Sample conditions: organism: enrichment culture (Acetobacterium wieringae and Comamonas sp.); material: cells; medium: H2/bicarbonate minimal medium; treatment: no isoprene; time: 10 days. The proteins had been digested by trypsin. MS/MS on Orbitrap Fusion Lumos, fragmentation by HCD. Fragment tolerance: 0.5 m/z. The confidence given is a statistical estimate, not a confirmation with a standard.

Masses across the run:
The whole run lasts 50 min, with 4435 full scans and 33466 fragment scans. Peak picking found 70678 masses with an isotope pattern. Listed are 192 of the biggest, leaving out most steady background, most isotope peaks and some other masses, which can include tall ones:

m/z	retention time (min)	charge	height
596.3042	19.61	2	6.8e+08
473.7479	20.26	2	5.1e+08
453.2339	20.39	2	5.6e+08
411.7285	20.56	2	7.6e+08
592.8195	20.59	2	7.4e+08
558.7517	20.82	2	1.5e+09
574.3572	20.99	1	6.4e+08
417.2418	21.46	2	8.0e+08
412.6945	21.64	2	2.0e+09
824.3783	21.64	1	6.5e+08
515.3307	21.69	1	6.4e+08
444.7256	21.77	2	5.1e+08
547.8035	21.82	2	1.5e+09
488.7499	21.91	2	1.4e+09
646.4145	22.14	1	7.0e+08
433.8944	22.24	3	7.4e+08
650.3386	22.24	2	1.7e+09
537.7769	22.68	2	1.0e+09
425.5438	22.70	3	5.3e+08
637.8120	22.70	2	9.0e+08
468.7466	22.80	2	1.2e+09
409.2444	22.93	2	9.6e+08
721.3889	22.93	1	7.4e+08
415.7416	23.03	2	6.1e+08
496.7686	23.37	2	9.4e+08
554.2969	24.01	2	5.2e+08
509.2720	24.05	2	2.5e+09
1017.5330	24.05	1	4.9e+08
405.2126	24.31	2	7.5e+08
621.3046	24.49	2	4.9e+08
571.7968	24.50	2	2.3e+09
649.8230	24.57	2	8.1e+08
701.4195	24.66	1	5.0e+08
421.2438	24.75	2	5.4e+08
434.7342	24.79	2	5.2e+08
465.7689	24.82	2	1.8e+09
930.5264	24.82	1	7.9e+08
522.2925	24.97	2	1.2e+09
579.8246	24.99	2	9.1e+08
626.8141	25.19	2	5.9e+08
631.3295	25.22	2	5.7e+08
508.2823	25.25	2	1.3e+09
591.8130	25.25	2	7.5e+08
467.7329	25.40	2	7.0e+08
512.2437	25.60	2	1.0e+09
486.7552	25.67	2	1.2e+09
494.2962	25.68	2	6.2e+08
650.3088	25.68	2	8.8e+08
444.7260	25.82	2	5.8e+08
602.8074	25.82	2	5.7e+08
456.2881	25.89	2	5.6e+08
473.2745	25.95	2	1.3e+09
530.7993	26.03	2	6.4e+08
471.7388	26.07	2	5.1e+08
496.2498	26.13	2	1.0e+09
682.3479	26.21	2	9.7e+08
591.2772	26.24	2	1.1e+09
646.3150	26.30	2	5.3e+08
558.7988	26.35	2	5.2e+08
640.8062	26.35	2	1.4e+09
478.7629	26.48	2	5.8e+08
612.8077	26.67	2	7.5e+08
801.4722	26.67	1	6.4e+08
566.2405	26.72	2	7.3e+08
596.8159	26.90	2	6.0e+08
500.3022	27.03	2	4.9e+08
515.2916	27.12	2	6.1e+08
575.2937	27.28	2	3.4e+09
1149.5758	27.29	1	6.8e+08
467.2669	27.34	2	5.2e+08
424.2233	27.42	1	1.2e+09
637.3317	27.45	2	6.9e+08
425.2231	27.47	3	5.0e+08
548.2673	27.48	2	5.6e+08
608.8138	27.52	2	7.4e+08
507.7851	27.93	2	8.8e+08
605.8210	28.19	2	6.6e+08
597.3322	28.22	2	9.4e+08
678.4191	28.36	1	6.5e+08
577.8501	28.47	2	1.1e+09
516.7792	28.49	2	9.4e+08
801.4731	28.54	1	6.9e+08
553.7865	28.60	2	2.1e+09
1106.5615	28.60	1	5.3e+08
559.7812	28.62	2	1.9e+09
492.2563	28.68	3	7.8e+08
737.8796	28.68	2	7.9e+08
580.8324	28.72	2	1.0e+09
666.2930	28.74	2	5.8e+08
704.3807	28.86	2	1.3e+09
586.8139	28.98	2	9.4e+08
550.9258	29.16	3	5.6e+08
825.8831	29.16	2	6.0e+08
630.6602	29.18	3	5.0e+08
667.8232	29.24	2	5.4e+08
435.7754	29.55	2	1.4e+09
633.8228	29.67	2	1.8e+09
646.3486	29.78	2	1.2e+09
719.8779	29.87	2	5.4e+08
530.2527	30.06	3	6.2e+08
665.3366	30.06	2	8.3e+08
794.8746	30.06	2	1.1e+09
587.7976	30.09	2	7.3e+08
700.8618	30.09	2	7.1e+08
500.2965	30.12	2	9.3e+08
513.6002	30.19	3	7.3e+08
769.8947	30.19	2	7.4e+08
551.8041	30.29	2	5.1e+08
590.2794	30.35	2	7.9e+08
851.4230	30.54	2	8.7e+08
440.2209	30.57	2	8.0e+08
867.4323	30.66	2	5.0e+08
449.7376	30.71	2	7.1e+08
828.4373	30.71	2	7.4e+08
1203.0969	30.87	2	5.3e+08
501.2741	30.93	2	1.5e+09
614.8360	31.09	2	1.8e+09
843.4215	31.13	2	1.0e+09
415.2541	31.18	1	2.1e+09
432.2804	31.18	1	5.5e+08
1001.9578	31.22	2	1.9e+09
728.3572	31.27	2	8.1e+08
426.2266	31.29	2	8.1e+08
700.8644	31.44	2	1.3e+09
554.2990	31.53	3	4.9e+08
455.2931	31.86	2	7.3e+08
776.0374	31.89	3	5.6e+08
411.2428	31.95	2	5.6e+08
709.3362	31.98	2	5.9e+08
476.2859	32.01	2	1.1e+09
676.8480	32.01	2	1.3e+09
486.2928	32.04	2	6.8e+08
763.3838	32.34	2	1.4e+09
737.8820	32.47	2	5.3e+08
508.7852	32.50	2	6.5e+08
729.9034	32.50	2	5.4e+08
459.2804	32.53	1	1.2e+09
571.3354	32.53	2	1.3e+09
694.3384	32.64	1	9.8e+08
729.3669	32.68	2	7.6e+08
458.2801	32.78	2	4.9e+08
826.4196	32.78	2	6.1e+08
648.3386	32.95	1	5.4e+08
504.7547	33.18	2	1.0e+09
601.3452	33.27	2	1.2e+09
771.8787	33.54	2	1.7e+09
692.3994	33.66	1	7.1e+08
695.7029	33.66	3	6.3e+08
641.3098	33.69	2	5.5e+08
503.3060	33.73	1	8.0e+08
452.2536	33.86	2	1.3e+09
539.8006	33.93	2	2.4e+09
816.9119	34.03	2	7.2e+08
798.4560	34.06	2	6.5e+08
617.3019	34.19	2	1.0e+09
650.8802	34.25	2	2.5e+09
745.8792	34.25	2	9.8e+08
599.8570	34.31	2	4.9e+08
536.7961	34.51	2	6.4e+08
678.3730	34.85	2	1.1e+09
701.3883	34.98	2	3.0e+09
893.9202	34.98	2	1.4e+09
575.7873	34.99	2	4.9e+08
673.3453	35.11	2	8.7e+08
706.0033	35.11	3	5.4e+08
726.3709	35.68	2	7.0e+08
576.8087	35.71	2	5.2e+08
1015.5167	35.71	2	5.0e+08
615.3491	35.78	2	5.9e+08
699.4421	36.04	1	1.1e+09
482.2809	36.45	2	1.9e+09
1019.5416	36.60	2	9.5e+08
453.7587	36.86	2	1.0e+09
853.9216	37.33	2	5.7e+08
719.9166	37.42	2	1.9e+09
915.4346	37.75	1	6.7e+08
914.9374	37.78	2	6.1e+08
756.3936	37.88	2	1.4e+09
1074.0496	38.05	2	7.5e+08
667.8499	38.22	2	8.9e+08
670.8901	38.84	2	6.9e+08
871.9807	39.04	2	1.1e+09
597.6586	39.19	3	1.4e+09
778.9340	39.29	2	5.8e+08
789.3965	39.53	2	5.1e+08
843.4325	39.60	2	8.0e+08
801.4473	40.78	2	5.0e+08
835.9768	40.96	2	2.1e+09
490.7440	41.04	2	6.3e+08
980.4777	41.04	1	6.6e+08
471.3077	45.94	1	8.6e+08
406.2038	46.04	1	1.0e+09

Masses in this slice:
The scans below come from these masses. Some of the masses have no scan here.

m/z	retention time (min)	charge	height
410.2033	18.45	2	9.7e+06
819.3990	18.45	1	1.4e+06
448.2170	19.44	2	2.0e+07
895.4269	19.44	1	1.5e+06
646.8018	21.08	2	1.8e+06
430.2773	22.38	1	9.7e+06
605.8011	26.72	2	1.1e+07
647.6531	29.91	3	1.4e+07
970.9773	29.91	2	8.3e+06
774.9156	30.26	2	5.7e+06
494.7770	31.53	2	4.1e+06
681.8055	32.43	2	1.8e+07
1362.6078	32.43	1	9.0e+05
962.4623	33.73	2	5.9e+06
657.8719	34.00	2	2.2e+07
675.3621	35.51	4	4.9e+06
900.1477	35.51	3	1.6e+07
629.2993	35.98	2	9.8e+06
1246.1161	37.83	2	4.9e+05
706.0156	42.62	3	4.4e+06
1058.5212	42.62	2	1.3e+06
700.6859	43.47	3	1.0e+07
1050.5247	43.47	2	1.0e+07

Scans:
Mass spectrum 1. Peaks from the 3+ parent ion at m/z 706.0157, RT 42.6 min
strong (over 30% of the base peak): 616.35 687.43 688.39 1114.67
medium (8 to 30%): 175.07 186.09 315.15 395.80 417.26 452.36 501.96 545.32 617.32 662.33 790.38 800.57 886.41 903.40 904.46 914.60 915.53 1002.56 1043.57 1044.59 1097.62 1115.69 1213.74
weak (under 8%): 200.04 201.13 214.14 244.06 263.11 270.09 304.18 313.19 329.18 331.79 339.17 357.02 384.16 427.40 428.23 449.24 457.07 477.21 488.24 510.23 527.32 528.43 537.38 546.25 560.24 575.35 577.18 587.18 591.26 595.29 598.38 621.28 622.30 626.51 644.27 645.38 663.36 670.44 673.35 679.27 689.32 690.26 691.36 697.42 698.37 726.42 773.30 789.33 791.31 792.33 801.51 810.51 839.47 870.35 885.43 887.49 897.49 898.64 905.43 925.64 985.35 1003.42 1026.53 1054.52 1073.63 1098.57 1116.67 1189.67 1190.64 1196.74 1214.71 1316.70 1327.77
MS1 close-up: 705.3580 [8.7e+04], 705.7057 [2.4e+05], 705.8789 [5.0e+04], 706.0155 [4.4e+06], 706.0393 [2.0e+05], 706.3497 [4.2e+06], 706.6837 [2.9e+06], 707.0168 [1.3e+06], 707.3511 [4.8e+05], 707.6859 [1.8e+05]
Peak identities:
687.43 → y6
688.39 → y6 isotope
616.35 → y5
1114.67 → y10
790.38 → b7
903.40 → b8
1043.57 → y9
501.96 → b9^2+
1002.56 → b9
1115.69 → y10 isotope
914.60 → y8
800.57 → y7
886.41 → b8-17
904.46 → b8 isotope
186.09 → a2
617.32 → y5 isotope
452.36 → b8^2+
545.32 → y4
1097.62 → y10-17
915.53 → y8 isotope
395.80 → b7^2+
1044.59 → y9 isotope
1213.74 → y11
175.07 → y1
662.33 → b6
417.26 → y3
527.32 → y4-18
791.31 → b7 isotope
1098.57 → y10-17 isotope
304.18 → y2
801.51 → y7 isotope
773.30 → b7-17
1073.63 → b10
1003.42 → b9 isotope
887.49 → b8-17 isotope
644.27 → b6-18
214.14 → b2
1214.71 → y11 isotope
546.25 → y4 isotope
663.36 → b6 isotope
591.26 → b5
670.44 → y6-17
897.49 → y8-17
329.18 → b3
1316.70 → b12
Best match: NVDM(+15.99)DAQLVAENIAAQLER [firm]

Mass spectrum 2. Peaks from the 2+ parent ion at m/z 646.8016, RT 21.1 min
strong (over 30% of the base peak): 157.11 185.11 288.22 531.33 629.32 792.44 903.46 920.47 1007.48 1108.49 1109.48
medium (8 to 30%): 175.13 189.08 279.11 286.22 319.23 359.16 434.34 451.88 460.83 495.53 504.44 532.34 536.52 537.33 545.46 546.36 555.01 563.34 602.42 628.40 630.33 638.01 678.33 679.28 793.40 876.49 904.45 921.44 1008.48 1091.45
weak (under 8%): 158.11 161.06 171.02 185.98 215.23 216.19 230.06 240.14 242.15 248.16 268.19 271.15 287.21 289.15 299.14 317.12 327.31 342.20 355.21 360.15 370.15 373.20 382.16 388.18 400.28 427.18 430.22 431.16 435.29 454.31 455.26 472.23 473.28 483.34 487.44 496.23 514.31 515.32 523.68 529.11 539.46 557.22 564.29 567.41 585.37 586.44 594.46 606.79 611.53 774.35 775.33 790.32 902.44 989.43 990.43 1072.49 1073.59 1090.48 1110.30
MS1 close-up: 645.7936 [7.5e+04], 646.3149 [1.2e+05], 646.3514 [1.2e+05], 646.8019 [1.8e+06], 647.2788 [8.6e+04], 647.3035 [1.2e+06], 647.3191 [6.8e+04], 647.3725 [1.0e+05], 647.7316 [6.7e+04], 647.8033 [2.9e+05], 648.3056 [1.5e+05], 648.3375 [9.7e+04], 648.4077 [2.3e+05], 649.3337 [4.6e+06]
Peak identities:
1108.49 → y10
157.11 → a2
1007.48 → y9
792.44 → y7
1109.48 → y10 isotope
185.11 → b2
920.47 → y8
903.46 → y8-17
1008.48 → y9 isotope
563.34 → y5
793.40 → y7 isotope
678.33 → y6
434.34 → y4
504.44 → y9^2+
638.01 → p-18^2+
286.22 → b3
921.44 → y8 isotope
451.88 → y8-18^2+
319.23 → y3
1091.45 → y10-17
602.42 → y11-18^2+
904.45 → y8-17 isotope
555.01 → y10^2+
460.83 → y8^2+
679.28 → y6 isotope
248.16 → y2
902.44 → y8-18
989.43 → y9-18
564.29 → y5 isotope
483.34 → b5-18
1090.48 → y10-18
775.33 → y7-17
355.21 → b4-18
435.29 → y4 isotope
268.19 → b3-18
774.35 → y7-18
373.20 → b4
Best match: AITSQNDEDATK [firm]

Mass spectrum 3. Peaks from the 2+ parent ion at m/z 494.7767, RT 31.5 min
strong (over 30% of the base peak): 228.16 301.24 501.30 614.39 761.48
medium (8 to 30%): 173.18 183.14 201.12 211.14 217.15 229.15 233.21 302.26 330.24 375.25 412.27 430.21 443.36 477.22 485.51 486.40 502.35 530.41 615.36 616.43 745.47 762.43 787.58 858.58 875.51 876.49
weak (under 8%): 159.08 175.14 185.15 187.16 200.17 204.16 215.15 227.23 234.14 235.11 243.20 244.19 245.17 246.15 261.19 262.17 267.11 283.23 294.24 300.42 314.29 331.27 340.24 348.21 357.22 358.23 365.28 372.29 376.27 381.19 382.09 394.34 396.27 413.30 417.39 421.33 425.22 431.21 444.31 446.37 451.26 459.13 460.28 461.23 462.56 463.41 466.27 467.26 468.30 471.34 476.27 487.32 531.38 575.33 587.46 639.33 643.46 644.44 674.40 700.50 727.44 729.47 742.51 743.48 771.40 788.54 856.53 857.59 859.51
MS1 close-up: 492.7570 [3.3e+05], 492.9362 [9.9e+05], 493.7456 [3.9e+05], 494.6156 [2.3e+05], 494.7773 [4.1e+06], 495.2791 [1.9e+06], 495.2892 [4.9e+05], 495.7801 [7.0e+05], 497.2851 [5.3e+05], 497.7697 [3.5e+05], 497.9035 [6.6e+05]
Peak identities:
301.24 → y3
501.30 → y5
761.48 → y7
228.16 → b2
614.39 → y6
762.43 → y7 isotope
375.25 → b3
875.51 → y8
211.14 → b2-17
502.35 → y5 isotope
615.36 → y6 isotope
430.21 → y4
412.27 → y4-18
876.49 → y8 isotope
200.17 → a2
358.23 → b3-17
204.16 → y2
283.23 → y3-18
376.27 → b3 isotope
187.16 → y2-17
431.21 → y4 isotope
357.22 → b3-18
471.34 → b4-17
Best match: LNFIAEPGK [firm]

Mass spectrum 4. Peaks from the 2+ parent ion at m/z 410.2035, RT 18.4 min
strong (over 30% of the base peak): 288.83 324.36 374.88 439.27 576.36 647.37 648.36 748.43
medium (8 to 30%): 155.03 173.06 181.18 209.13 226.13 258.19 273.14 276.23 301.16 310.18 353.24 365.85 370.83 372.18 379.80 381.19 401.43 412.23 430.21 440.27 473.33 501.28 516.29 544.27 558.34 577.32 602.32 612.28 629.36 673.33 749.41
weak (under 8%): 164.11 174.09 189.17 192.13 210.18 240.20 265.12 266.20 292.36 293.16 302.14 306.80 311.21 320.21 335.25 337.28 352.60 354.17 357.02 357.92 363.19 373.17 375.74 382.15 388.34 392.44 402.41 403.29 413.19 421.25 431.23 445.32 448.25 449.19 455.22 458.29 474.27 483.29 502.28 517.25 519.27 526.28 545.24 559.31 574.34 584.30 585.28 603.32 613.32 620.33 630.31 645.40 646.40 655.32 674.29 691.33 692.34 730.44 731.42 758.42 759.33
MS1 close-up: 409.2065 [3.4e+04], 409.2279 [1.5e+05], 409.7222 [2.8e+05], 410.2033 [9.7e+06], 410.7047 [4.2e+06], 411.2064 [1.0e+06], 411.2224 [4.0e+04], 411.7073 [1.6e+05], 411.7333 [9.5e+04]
Peak identities:
647.37 → y5
374.88 → y6^2+
576.36 → y4
439.27 → y3
748.43 → y6
648.36 → y5 isotope
324.36 → y5^2+
288.83 → y4^2+
173.06 → b2
577.32 → y4 isotope
749.41 → y6 isotope
401.43 → p-18^2+
381.19 → b4
440.27 → y3 isotope
673.33 → b6
544.27 → b5
353.24 → a4
276.23 → y2
226.13 → b3-18
516.29 → a5
629.36 → y5-18
558.34 → y4-18
258.19 → y2-18
730.44 → y6-18
674.29 → b6 isotope
545.24 → b5 isotope
655.32 → b6-18
363.19 → b4-18
382.15 → b4 isotope
421.25 → y3-18
526.28 → b5-18
Best match: ATAHYEK [good]

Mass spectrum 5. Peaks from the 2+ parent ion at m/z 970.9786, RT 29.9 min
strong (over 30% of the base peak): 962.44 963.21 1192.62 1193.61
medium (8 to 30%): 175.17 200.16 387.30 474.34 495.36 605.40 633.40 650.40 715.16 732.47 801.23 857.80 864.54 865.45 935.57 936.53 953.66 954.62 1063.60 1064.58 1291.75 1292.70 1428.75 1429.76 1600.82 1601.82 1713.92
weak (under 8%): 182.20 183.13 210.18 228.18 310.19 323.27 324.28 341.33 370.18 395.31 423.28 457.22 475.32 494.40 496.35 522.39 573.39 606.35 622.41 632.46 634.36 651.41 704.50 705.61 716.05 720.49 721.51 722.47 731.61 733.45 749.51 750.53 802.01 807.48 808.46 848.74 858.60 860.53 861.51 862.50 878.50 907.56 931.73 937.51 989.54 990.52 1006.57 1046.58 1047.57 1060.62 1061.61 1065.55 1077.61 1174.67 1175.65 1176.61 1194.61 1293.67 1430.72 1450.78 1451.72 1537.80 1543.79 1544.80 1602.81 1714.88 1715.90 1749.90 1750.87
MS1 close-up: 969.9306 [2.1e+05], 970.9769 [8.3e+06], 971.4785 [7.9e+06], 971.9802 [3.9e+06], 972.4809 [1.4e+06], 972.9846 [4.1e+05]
Peak identities:
962.44 → p-18^2+
1192.62 → y11
1193.61 → y11 isotope
1291.75 → y12
857.80 → y16^2+
935.57 → y9
715.16 → y13^2+
1063.60 → y10
633.40 → b6-17
864.54 → y8
1428.75 → y13
474.34 → y4
1292.70 → y12 isotope
1601.82 → y15 isotope
1600.82 → y15
1429.76 → y13 isotope
1064.58 → y10 isotope
175.17 → y1
387.30 → y3
865.45 → y8 isotope
200.16 → a2
732.47 → b7-17
801.23 → y15^2+
495.36 → b5-18
650.40 → b6
1713.92 → y16
936.53 → y9 isotope
1714.88 → y16 isotope
861.51 → b8-17
228.18 → b2
721.51 → a7
634.36 → b6-17 isotope
989.54 → b9-17
749.51 → b7
720.49 → y6
1060.62 → b10-17
632.46 → b6-18
573.39 → y5
1046.58 → y10-17
651.41 → b6 isotope
1543.79 → y14
1174.67 → y11-18
878.50 → b8
807.48 → y7
1450.78 → b14-17
862.50 → b8-17 isotope
475.32 → y4 isotope
1544.80 → y14 isotope
622.41 → a6
733.45 → b7-17 isotope
750.53 → b7 isotope
990.52 → b9-17 isotope
210.18 → b2-18
1749.90 → b17-17
457.22 → y4-17
1451.72 → b14-17 isotope
1061.61 → b10-17 isotope
341.33 → b3
323.27 → b3-18
860.53 → b8-18
731.61 → b7-18
1537.80 → b15-17
1006.57 → b9
1750.87 → b17-17 isotope
808.46 → y7 isotope
1047.57 → y10-17 isotope
1077.61 → b10
Best match: QVLGDHVEQAGSFVSPDR [firm]

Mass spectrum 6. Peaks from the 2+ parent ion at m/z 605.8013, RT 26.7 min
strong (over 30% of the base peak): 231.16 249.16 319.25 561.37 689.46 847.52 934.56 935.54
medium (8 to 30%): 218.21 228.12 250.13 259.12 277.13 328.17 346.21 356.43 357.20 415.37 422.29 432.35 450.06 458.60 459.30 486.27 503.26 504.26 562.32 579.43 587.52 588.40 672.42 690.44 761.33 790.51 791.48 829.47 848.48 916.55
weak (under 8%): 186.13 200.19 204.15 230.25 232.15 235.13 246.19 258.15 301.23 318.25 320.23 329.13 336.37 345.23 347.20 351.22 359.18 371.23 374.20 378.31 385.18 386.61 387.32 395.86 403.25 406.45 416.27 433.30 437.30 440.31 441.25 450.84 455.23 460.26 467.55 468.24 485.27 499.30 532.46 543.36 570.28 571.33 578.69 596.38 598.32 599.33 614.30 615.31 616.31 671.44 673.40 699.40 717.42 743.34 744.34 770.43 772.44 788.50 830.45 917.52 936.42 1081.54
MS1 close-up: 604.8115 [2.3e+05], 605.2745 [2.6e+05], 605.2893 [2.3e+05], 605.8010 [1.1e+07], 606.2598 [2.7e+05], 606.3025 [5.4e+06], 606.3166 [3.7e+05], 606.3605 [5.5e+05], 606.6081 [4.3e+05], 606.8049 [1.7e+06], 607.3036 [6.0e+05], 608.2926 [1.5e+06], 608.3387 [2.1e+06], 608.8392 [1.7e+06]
Peak identities:
934.56 → y9
249.16 → a2
847.52 → y8
935.54 → y9 isotope
319.25 → y3
689.46 → y6
561.37 → y5
432.35 → y4
790.51 → y7
259.12 → b2-18
672.42 → y6-17
848.48 → y8 isotope
218.21 → y2
415.37 → y4-17 or y8-18^2+
346.21 → b3-18
916.55 → y9-18
277.13 → b2
690.44 → y6 isotope
829.47 → y8-18
562.32 → y5 isotope
791.48 → y7 isotope
761.33 → b7-18
671.44 → y6-18
543.36 → y5-18
673.40 → y6-17 isotope
433.30 → y4 isotope
403.25 → b4-18
200.19 → y2-18
1081.54 → y10
772.44 → y7-18
301.23 → y3-18
Best match: EFSGTQEITAK [firm]

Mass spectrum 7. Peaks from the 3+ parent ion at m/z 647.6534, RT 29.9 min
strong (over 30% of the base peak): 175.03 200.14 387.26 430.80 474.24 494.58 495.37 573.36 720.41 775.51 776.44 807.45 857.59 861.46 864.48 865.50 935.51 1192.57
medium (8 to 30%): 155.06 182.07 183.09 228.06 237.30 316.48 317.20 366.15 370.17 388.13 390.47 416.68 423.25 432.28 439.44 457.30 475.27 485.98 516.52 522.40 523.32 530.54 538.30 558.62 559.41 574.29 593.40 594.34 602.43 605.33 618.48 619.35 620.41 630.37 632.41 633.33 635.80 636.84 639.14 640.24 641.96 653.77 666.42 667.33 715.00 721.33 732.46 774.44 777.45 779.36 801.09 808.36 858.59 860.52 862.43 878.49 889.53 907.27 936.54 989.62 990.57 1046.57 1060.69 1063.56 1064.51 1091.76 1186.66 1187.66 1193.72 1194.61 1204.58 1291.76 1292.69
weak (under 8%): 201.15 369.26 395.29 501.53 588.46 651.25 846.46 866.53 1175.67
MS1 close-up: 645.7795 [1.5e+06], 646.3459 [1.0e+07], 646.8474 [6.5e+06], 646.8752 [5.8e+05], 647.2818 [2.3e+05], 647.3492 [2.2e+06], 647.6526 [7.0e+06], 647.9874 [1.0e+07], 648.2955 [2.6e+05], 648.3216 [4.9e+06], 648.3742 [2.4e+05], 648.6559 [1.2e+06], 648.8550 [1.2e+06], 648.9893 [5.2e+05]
The same neutral mass as scan 5, at another charge and at about the same time. Recurring here: that scan's y8, y9, y10, y11, y12, y13^2+, y15^2+ and y16^2+.
Peak identities:
474.24 → y4
864.48 → y8
573.36 → y5
857.59 → y16^2+
387.26 → y3
720.41 → y6
175.03 → y1
935.51 → y9
865.50 → y8 isotope
200.14 → a2
861.46 → b8-17
807.45 → y7
1192.57 → y11
475.27 → y4 isotope
1193.72 → y11 isotope
632.41 → b6-18
808.36 → y7 isotope
574.29 → y5 isotope
721.33 → y6 isotope
862.43 → b8-17 isotope
1063.56 → y10
801.09 → y15^2+
715.00 → y13^2+
641.96 → p-18^3+
907.27 → y17^2+
370.17 → y3-17
388.13 → y3 isotope
878.49 → b8
1292.69 → y12 isotope
1291.76 → y12
1046.57 → y10-17
1064.51 → y10 isotope
846.46 → y8-18
1175.67 → y11-17
369.26 → y3-18
395.29 → y7-18^2+
Best match: QVLGDHVEQAGSFVSPDR [firm]

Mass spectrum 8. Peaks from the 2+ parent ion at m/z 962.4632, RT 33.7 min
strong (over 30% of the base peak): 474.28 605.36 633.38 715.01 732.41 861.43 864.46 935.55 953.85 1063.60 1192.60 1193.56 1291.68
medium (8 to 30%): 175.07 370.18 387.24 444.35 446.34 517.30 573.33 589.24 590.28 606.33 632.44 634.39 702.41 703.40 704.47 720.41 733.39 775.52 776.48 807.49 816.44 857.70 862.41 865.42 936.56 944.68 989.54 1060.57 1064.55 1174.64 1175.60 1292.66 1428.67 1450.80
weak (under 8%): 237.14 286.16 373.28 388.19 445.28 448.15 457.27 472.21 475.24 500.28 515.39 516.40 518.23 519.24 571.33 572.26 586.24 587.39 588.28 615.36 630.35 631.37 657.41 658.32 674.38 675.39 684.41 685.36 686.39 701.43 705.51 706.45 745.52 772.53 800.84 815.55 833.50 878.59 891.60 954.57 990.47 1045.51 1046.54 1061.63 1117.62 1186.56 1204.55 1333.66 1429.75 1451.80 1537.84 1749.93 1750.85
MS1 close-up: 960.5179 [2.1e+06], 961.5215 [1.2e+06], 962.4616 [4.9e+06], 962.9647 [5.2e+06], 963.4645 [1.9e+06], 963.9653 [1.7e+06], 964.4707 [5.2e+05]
Against scan 7, this peptide measures about 17.03 Da lighter. Recurring here: scan 7's y8, y9, y10, y11, y12, y13^2+, y15^2+ and y16^2+. Moved by the same mass: that scan's b8 to 861.43.
Peak identities:
1192.60 → y11
633.38 → b6
1291.68 → y12
953.85 → p-18^2+
1193.56 → y11 isotope
864.46 → y8
715.01 → y13^2+
935.55 → y9
1063.60 → y10
732.41 → b7
605.36 → a6
474.28 → y4
861.43 → b8
989.54 → b9
1292.66 → y12 isotope
703.40 → y6-17
387.24 → y3
634.39 → b6 isotope
175.07 → y1
1060.57 → b10
857.70 → y16^2+
1064.55 → y10 isotope
1450.80 → b14
936.56 → y9 isotope
865.42 → y8 isotope
702.41 → y6-18
1174.64 → y11-18
370.18 → y3-17
573.33 → y5
1428.67 → y13
720.41 → y6
807.49 → y7
862.41 → b8 isotope
733.39 → b7 isotope
1046.54 → y10-17
990.47 → b9 isotope
1749.93 → b17
1061.63 → b10 isotope
1204.55 → b12
1333.66 → b13-18
1451.80 → b14 isotope
475.24 → y4 isotope
772.53 → y14^2+
1117.62 → b11
800.84 → y15^2+
1429.75 → y13 isotope
457.27 → y4-17
1537.84 → b15
615.36 → b6-18
1045.51 → y10-18
833.50 → a8
1186.56 → b12-18
1750.85 → b17 isotope
388.19 → y3 isotope
Best match: (-17.03)-QVLGDHVEQAGSFVSPDR [firm]

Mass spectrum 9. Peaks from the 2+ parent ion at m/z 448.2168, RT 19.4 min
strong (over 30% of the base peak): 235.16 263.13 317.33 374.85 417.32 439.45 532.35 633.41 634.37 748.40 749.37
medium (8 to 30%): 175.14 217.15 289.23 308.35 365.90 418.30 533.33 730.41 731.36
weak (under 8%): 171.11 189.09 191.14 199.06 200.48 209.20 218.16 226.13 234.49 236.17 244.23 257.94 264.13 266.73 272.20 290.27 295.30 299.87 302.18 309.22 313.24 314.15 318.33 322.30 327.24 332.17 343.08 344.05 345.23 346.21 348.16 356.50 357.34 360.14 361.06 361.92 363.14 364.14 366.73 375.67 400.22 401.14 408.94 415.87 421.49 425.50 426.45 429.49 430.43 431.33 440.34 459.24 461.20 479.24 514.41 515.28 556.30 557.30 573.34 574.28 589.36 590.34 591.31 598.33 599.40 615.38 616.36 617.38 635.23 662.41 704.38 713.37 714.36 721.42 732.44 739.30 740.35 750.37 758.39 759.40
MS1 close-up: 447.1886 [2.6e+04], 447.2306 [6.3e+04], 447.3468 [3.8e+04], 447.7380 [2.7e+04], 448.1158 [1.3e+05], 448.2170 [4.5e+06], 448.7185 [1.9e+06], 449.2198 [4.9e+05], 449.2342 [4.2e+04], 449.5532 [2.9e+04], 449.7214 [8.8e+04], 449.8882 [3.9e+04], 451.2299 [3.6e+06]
Peak identities:
633.41 → y5
748.40 → y6
374.85 → y6^2+
317.33 → y5^2+
417.32 → y3
439.45 → p-18^2+
532.35 → y4
749.37 → y6 isotope
634.37 → y5 isotope
263.13 → b2
235.16 → a2
365.90 → y6-18^2+
308.35 → y5-18^2+
730.41 → y6-18
533.33 → y4 isotope
289.23 → y2
175.14 → y1
418.30 → y3 isotope
616.36 → y5-17
266.73 → y4^2+
515.28 → y4-17
615.38 → y5-18
400.22 → y3-17
589.36 → b5-18
364.14 → b3
272.20 → y2-17
617.38 → y5-17 isotope
479.24 → b4
401.14 → y3-17 isotope
Best match: FDTDKNR [firm]

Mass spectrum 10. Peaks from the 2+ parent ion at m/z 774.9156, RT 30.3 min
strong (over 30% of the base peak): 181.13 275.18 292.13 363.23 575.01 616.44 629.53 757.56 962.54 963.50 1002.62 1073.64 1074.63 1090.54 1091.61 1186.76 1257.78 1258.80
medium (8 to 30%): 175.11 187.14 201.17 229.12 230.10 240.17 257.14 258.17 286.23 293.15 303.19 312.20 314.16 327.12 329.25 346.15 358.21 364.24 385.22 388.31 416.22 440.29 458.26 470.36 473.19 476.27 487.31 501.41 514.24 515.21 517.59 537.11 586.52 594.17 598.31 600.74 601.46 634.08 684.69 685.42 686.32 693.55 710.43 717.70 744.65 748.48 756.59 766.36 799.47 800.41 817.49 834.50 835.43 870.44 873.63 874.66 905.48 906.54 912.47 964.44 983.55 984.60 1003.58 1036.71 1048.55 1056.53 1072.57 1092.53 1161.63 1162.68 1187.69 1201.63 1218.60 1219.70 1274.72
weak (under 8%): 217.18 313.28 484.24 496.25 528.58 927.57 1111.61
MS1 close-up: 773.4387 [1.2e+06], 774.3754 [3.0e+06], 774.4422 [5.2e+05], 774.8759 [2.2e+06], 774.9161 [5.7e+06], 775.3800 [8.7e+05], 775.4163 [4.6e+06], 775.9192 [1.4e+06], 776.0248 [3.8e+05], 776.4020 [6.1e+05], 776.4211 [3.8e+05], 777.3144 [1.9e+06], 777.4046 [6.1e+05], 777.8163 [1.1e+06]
Peak identities:
1073.64 → y9
292.13 → b2
1257.78 → y11
363.23 → b3
1186.76 → y10
1074.63 → y9 isotope
616.44 → y5
275.18 → y2 or b2-17
1258.80 → y11 isotope
629.53 → y11^2+
1002.62 → y8
258.17 → y2-17
1003.58 → y8 isotope
501.41 → y4
744.65 → y6
873.63 → y7
476.27 → b4
1187.69 → y10 isotope
1161.63 → b10
984.60 → y8-18
346.15 → b3-17
874.66 → y7 isotope
1274.72 → b11
1162.68 → b10 isotope
1048.55 → b9
388.31 → y3
458.26 → b4-18
364.24 → b3 isotope
484.24 → y4-17
528.58 → y9-18^2+
Best match: YQALAEEKDLLQK [firm]

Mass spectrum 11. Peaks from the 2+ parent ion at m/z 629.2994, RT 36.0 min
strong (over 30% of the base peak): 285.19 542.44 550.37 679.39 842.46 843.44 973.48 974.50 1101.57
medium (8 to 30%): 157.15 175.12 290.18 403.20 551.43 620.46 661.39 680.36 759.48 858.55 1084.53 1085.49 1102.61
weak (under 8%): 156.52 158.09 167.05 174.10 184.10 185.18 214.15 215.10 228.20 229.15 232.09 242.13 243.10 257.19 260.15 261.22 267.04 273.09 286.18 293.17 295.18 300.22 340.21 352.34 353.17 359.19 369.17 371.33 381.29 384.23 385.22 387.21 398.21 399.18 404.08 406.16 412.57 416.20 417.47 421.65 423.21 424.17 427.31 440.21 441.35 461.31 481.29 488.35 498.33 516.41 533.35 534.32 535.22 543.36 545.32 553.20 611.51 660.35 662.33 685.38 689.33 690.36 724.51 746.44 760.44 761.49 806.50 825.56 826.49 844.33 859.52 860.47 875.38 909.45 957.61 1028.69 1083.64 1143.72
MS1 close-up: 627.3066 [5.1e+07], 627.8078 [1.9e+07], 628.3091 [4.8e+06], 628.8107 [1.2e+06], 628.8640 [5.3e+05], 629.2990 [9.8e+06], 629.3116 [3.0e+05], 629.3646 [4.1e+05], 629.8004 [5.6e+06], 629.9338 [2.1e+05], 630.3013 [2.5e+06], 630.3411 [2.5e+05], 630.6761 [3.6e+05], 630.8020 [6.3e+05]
Peak identities:
842.46 → y6
973.48 → y7
542.44 → y8-18^2+
679.39 → y5
550.37 → y4
974.50 → y7 isotope
285.19 → b3
843.44 → y6 isotope
1101.57 → y8
1084.53 → y8-17
175.12 → y1
1102.61 → y8 isotope
403.20 → y3
157.15 → b2
680.36 → y5 isotope
1085.49 → y8-17 isotope
290.18 → y2
620.46 → p-18^2+
661.39 → y5-18
533.35 → y4-17
416.20 → b4
399.18 → b4-17
385.22 → y3-18
257.19 → a3
690.36 → b6-18
398.21 → b4-18
404.08 → y3 isotope
Best match: GVQMYEFLDR [firm]

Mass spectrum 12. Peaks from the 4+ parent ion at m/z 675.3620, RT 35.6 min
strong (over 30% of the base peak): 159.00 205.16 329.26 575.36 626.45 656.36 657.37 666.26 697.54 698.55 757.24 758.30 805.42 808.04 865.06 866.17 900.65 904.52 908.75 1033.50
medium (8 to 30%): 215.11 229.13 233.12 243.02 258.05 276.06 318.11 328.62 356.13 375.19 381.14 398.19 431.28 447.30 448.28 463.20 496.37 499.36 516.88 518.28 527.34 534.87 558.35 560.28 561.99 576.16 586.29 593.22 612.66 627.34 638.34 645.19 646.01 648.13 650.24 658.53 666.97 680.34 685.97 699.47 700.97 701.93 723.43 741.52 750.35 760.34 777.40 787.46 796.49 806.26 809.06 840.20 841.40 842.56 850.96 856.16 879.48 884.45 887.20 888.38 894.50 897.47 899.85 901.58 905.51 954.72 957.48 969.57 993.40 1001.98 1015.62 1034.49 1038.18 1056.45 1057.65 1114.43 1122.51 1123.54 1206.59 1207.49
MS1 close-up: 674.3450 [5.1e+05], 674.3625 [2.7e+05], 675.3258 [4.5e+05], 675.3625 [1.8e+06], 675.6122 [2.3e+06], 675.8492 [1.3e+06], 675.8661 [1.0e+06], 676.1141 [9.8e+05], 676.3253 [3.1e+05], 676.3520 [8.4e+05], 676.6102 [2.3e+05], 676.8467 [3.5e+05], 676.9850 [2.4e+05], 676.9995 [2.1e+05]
Peak identities:
656.36 → y6
697.54 → b7
908.75 → y17^2+
808.04 → y15^2+
865.06 → y16^2+
159.00 → immonium W
626.45 → b6
1056.45 → y10
276.06 → y2
884.45 → y8
496.37 → b5-17
375.19 → y3
650.24 → b12^2+ or y12^2+
Best match: KVIDGIAWSNTLTDKGDEVPALVEK [firm]

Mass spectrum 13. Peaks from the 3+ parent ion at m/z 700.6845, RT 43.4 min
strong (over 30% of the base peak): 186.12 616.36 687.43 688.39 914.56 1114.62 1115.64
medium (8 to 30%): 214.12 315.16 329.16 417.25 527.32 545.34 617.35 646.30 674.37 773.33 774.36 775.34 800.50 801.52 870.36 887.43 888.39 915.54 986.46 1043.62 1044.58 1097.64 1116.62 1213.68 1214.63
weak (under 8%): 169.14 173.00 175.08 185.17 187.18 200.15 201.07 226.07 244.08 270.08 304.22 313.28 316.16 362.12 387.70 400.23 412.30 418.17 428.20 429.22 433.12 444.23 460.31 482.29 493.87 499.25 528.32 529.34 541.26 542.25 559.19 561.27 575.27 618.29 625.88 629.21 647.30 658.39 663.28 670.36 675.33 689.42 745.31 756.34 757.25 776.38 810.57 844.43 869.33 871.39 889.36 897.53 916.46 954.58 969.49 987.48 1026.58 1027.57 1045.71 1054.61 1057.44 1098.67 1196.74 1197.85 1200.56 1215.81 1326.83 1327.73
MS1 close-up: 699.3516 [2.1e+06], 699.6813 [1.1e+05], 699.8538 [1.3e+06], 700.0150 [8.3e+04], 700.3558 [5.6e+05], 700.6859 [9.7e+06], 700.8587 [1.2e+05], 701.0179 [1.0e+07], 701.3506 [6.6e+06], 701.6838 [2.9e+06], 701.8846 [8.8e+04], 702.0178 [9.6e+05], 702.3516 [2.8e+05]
Compared with scan 1, this peptide measures about 15.99 Da lighter. The peaks in common include that scan's y4, y5, y6, y7, y8, y9, y10 and y11. Moved by the same mass: scan 1's b5 to 575.27, b6 to 646.30, b7 to 774.36, b8 to 887.43, b9 to 986.46.
Peak identities:
687.43 → y6
1114.62 → y10
616.36 → y5
688.39 → y6 isotope
186.12 → a2
914.56 → y8
1115.64 → y10 isotope
774.36 → b7
915.54 → y8 isotope
1043.62 → y9
214.12 → b2
887.43 → b8
1213.68 → y11
800.50 → y7
545.34 → y4
617.35 → y5 isotope
1214.63 → y11 isotope
1044.58 → y9 isotope
1097.64 → y10-17
986.46 → b9
646.30 → b6
417.25 → y3
888.39 → b8 isotope
870.36 → b8-17
329.16 → b3
775.34 → b7 isotope
527.32 → y4-18
801.52 → y7 isotope
1098.67 → y10-17 isotope
575.27 → b5
175.08 → y1
529.34 → b10^2+
969.49 → b9-17
987.48 → b9 isotope
400.23 → y3-17
1057.44 → b10
304.22 → y2
670.36 → y6-17
871.39 → b8-17 isotope
629.21 → b6-17
756.34 → b7-18
1326.83 → y12
647.30 → b6 isotope
897.53 → y8-17
418.17 → y3 isotope
460.31 → b4
Best match: NVDMDAQLVAENIAAQLER [firm]

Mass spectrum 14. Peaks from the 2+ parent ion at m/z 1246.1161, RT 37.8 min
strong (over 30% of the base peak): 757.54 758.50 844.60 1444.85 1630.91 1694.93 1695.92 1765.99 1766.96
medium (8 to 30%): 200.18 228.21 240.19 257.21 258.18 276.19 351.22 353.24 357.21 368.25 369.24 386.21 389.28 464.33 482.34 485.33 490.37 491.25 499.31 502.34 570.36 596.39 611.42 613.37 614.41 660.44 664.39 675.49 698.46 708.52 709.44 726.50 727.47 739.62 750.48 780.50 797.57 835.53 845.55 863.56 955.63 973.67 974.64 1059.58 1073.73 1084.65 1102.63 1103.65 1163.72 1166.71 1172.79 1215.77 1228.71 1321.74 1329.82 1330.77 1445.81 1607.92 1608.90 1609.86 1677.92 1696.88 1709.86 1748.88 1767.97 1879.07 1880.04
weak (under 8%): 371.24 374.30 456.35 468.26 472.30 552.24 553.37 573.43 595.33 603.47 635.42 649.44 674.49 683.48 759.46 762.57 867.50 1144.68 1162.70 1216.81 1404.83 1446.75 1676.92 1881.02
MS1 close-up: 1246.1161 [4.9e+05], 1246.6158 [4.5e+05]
Peak identities:
757.54 → y7
1694.93 → y15
1765.99 → y16
1766.96 → y16 isotope
1695.92 → y15 isotope
844.60 → y8
758.50 → y7 isotope
1444.85 → y13
1630.91 → b14-17
845.55 → y8 isotope
973.67 → y9
228.21 → b2
490.37 → y4
1102.63 → y10
613.37 → b5
1607.92 → y14
1445.81 → y13 isotope
1329.82 → y12
1880.04 → y17 isotope
726.50 → b6
357.21 → b3
1879.07 → y17
1608.90 → y14 isotope
1103.65 → y10 isotope
200.18 → a2
1330.77 → y12 isotope
485.33 → b4
389.28 → y3
797.57 → b7
709.44 → b6-17
1215.77 → y11
974.64 → y9 isotope
596.39 → b5-17
727.47 → b6 isotope
739.62 → y7-18
276.19 → y2
780.50 → b7-17
955.63 → y9-18
660.44 → y6
491.25 → y4 isotope
698.46 → a6
614.41 → b5 isotope
708.52 → b6-18
1084.65 → y10-18
1162.70 → b10
472.30 → y4-18
595.33 → b5-18
1216.81 → y11 isotope
468.26 → b4-17
1676.92 → y15-18
867.50 → b8-17
371.24 → y3-18
603.47 → y5
1144.68 → b10-18
Best match: NLEQQLASYDNLEESPGLTIEK [firm]

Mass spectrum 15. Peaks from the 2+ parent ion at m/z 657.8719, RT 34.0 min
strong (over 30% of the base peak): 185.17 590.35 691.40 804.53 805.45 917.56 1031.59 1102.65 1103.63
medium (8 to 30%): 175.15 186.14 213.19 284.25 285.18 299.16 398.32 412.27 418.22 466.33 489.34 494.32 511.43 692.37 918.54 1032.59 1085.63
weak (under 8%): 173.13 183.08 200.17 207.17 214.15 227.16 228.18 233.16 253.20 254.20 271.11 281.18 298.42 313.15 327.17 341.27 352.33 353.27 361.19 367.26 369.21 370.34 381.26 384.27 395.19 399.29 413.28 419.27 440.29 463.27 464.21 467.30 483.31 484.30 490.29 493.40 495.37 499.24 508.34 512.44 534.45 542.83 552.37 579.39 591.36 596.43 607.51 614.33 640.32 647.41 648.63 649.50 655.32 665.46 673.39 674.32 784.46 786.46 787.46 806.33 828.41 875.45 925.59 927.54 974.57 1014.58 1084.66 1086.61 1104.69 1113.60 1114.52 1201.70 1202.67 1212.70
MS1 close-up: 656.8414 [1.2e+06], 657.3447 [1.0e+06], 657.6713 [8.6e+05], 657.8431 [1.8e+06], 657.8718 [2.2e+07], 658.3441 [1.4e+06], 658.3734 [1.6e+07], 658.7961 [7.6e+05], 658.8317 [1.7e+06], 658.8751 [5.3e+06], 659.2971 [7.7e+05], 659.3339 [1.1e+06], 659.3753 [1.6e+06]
Peak identities:
804.53 → y8
691.40 → y7
1102.65 → y11
1103.63 → y11 isotope
185.17 → a2
805.45 → y8 isotope
1031.59 → y10
917.56 → y9
590.35 → y6
692.37 → y7 isotope
213.19 → b2
1032.59 → y10 isotope
398.32 → b4
418.22 → y4
175.15 → y1
489.34 → y5
511.43 → b5
918.54 → y9 isotope
494.32 → b5-17
284.25 → b3
1085.63 → y11-17
483.31 → a5
786.46 → y8-18
381.26 → b4-17
591.36 → y6 isotope
1201.70 → y12
370.34 → a4
512.44 → b5 isotope
399.29 → b4 isotope
1014.58 → y10-17
1086.61 → y11-17 isotope
673.39 → y7-18
607.51 → b6-17
490.29 → y5 isotope
495.37 → b5-17 isotope
419.27 → y4 isotope
1084.66 → y11-18
1202.67 → y12 isotope
361.19 → y3
493.40 → b5-18
596.43 → a6
Best match: LVANLLTTAGADR [firm]

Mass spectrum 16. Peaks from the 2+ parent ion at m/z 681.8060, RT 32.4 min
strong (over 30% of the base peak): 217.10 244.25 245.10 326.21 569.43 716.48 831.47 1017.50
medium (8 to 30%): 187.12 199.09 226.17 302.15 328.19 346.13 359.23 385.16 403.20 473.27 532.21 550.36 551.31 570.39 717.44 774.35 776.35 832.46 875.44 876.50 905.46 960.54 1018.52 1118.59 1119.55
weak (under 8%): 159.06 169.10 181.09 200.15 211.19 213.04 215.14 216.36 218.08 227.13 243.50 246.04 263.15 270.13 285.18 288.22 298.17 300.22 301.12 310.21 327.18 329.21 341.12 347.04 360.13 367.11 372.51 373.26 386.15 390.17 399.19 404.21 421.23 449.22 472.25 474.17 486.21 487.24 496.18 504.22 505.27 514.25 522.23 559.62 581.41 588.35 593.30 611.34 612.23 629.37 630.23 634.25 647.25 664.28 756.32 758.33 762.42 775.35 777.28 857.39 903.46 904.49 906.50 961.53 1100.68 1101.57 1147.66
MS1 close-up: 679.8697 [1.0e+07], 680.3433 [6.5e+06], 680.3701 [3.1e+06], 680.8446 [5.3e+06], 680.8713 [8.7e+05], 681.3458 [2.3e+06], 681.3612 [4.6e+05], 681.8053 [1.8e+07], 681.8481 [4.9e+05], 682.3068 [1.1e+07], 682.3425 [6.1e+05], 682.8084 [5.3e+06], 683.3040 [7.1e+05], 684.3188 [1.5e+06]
Peak identities:
244.25 → y2
569.43 → y5
217.10 → a2
1017.50 → y9
716.48 → y6
831.47 → y7
1118.59 → y10
1018.52 → y9 isotope
403.20 → b4
570.39 → y5 isotope
832.46 → y7 isotope
385.16 → b4-18
717.44 → y6 isotope
226.17 → y2-18
359.23 → y3
960.54 → y8
346.13 → b3
328.19 → b3-18
776.35 → b7-18
532.21 → b5
961.53 → y8 isotope
514.25 → b5-18
647.25 → b6
404.21 → b4 isotope
504.22 → a5
777.28 → b7-18 isotope
360.13 → y3 isotope
386.15 → b4-18 isotope
472.25 → y4
Best match: DETGEDFPLDPK [firm]

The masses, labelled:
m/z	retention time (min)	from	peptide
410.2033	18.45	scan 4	ATAHYEK
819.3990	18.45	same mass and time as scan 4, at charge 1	ATAHYEK
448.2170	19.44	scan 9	FDTDKNR
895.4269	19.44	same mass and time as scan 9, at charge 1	FDTDKNR
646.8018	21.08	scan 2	AITSQNDEDATK
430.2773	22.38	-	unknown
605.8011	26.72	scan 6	EFSGTQEITAK
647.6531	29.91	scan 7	QVLGDHVEQAGSFVSPDR
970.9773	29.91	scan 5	QVLGDHVEQAGSFVSPDR
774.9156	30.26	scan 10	YQALAEEKDLLQK
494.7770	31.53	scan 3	LNFIAEPGK
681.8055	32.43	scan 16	DETGEDFPLDPK
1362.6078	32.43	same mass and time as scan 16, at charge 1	DETGEDFPLDPK
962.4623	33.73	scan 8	(-17.03)-QVLGDHVEQAGSFVSPDR
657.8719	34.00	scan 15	LVANLLTTAGADR
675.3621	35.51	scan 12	KVIDGIAWSNTLTDKGDEVPALVEK
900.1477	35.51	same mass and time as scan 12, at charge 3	KVIDGIAWSNTLTDKGDEVPALVEK
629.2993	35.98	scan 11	GVQMYEFLDR
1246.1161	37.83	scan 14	NLEQQLASYDNLEESPGLTIEK
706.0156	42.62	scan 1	NVDM(+15.99)DAQLVAENIAAQLER
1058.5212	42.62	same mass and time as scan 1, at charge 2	NVDM(+15.99)DAQLVAENIAAQLER
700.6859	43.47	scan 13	NVDMDAQLVAENIAAQLER
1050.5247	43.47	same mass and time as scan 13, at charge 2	NVDMDAQLVAENIAAQLER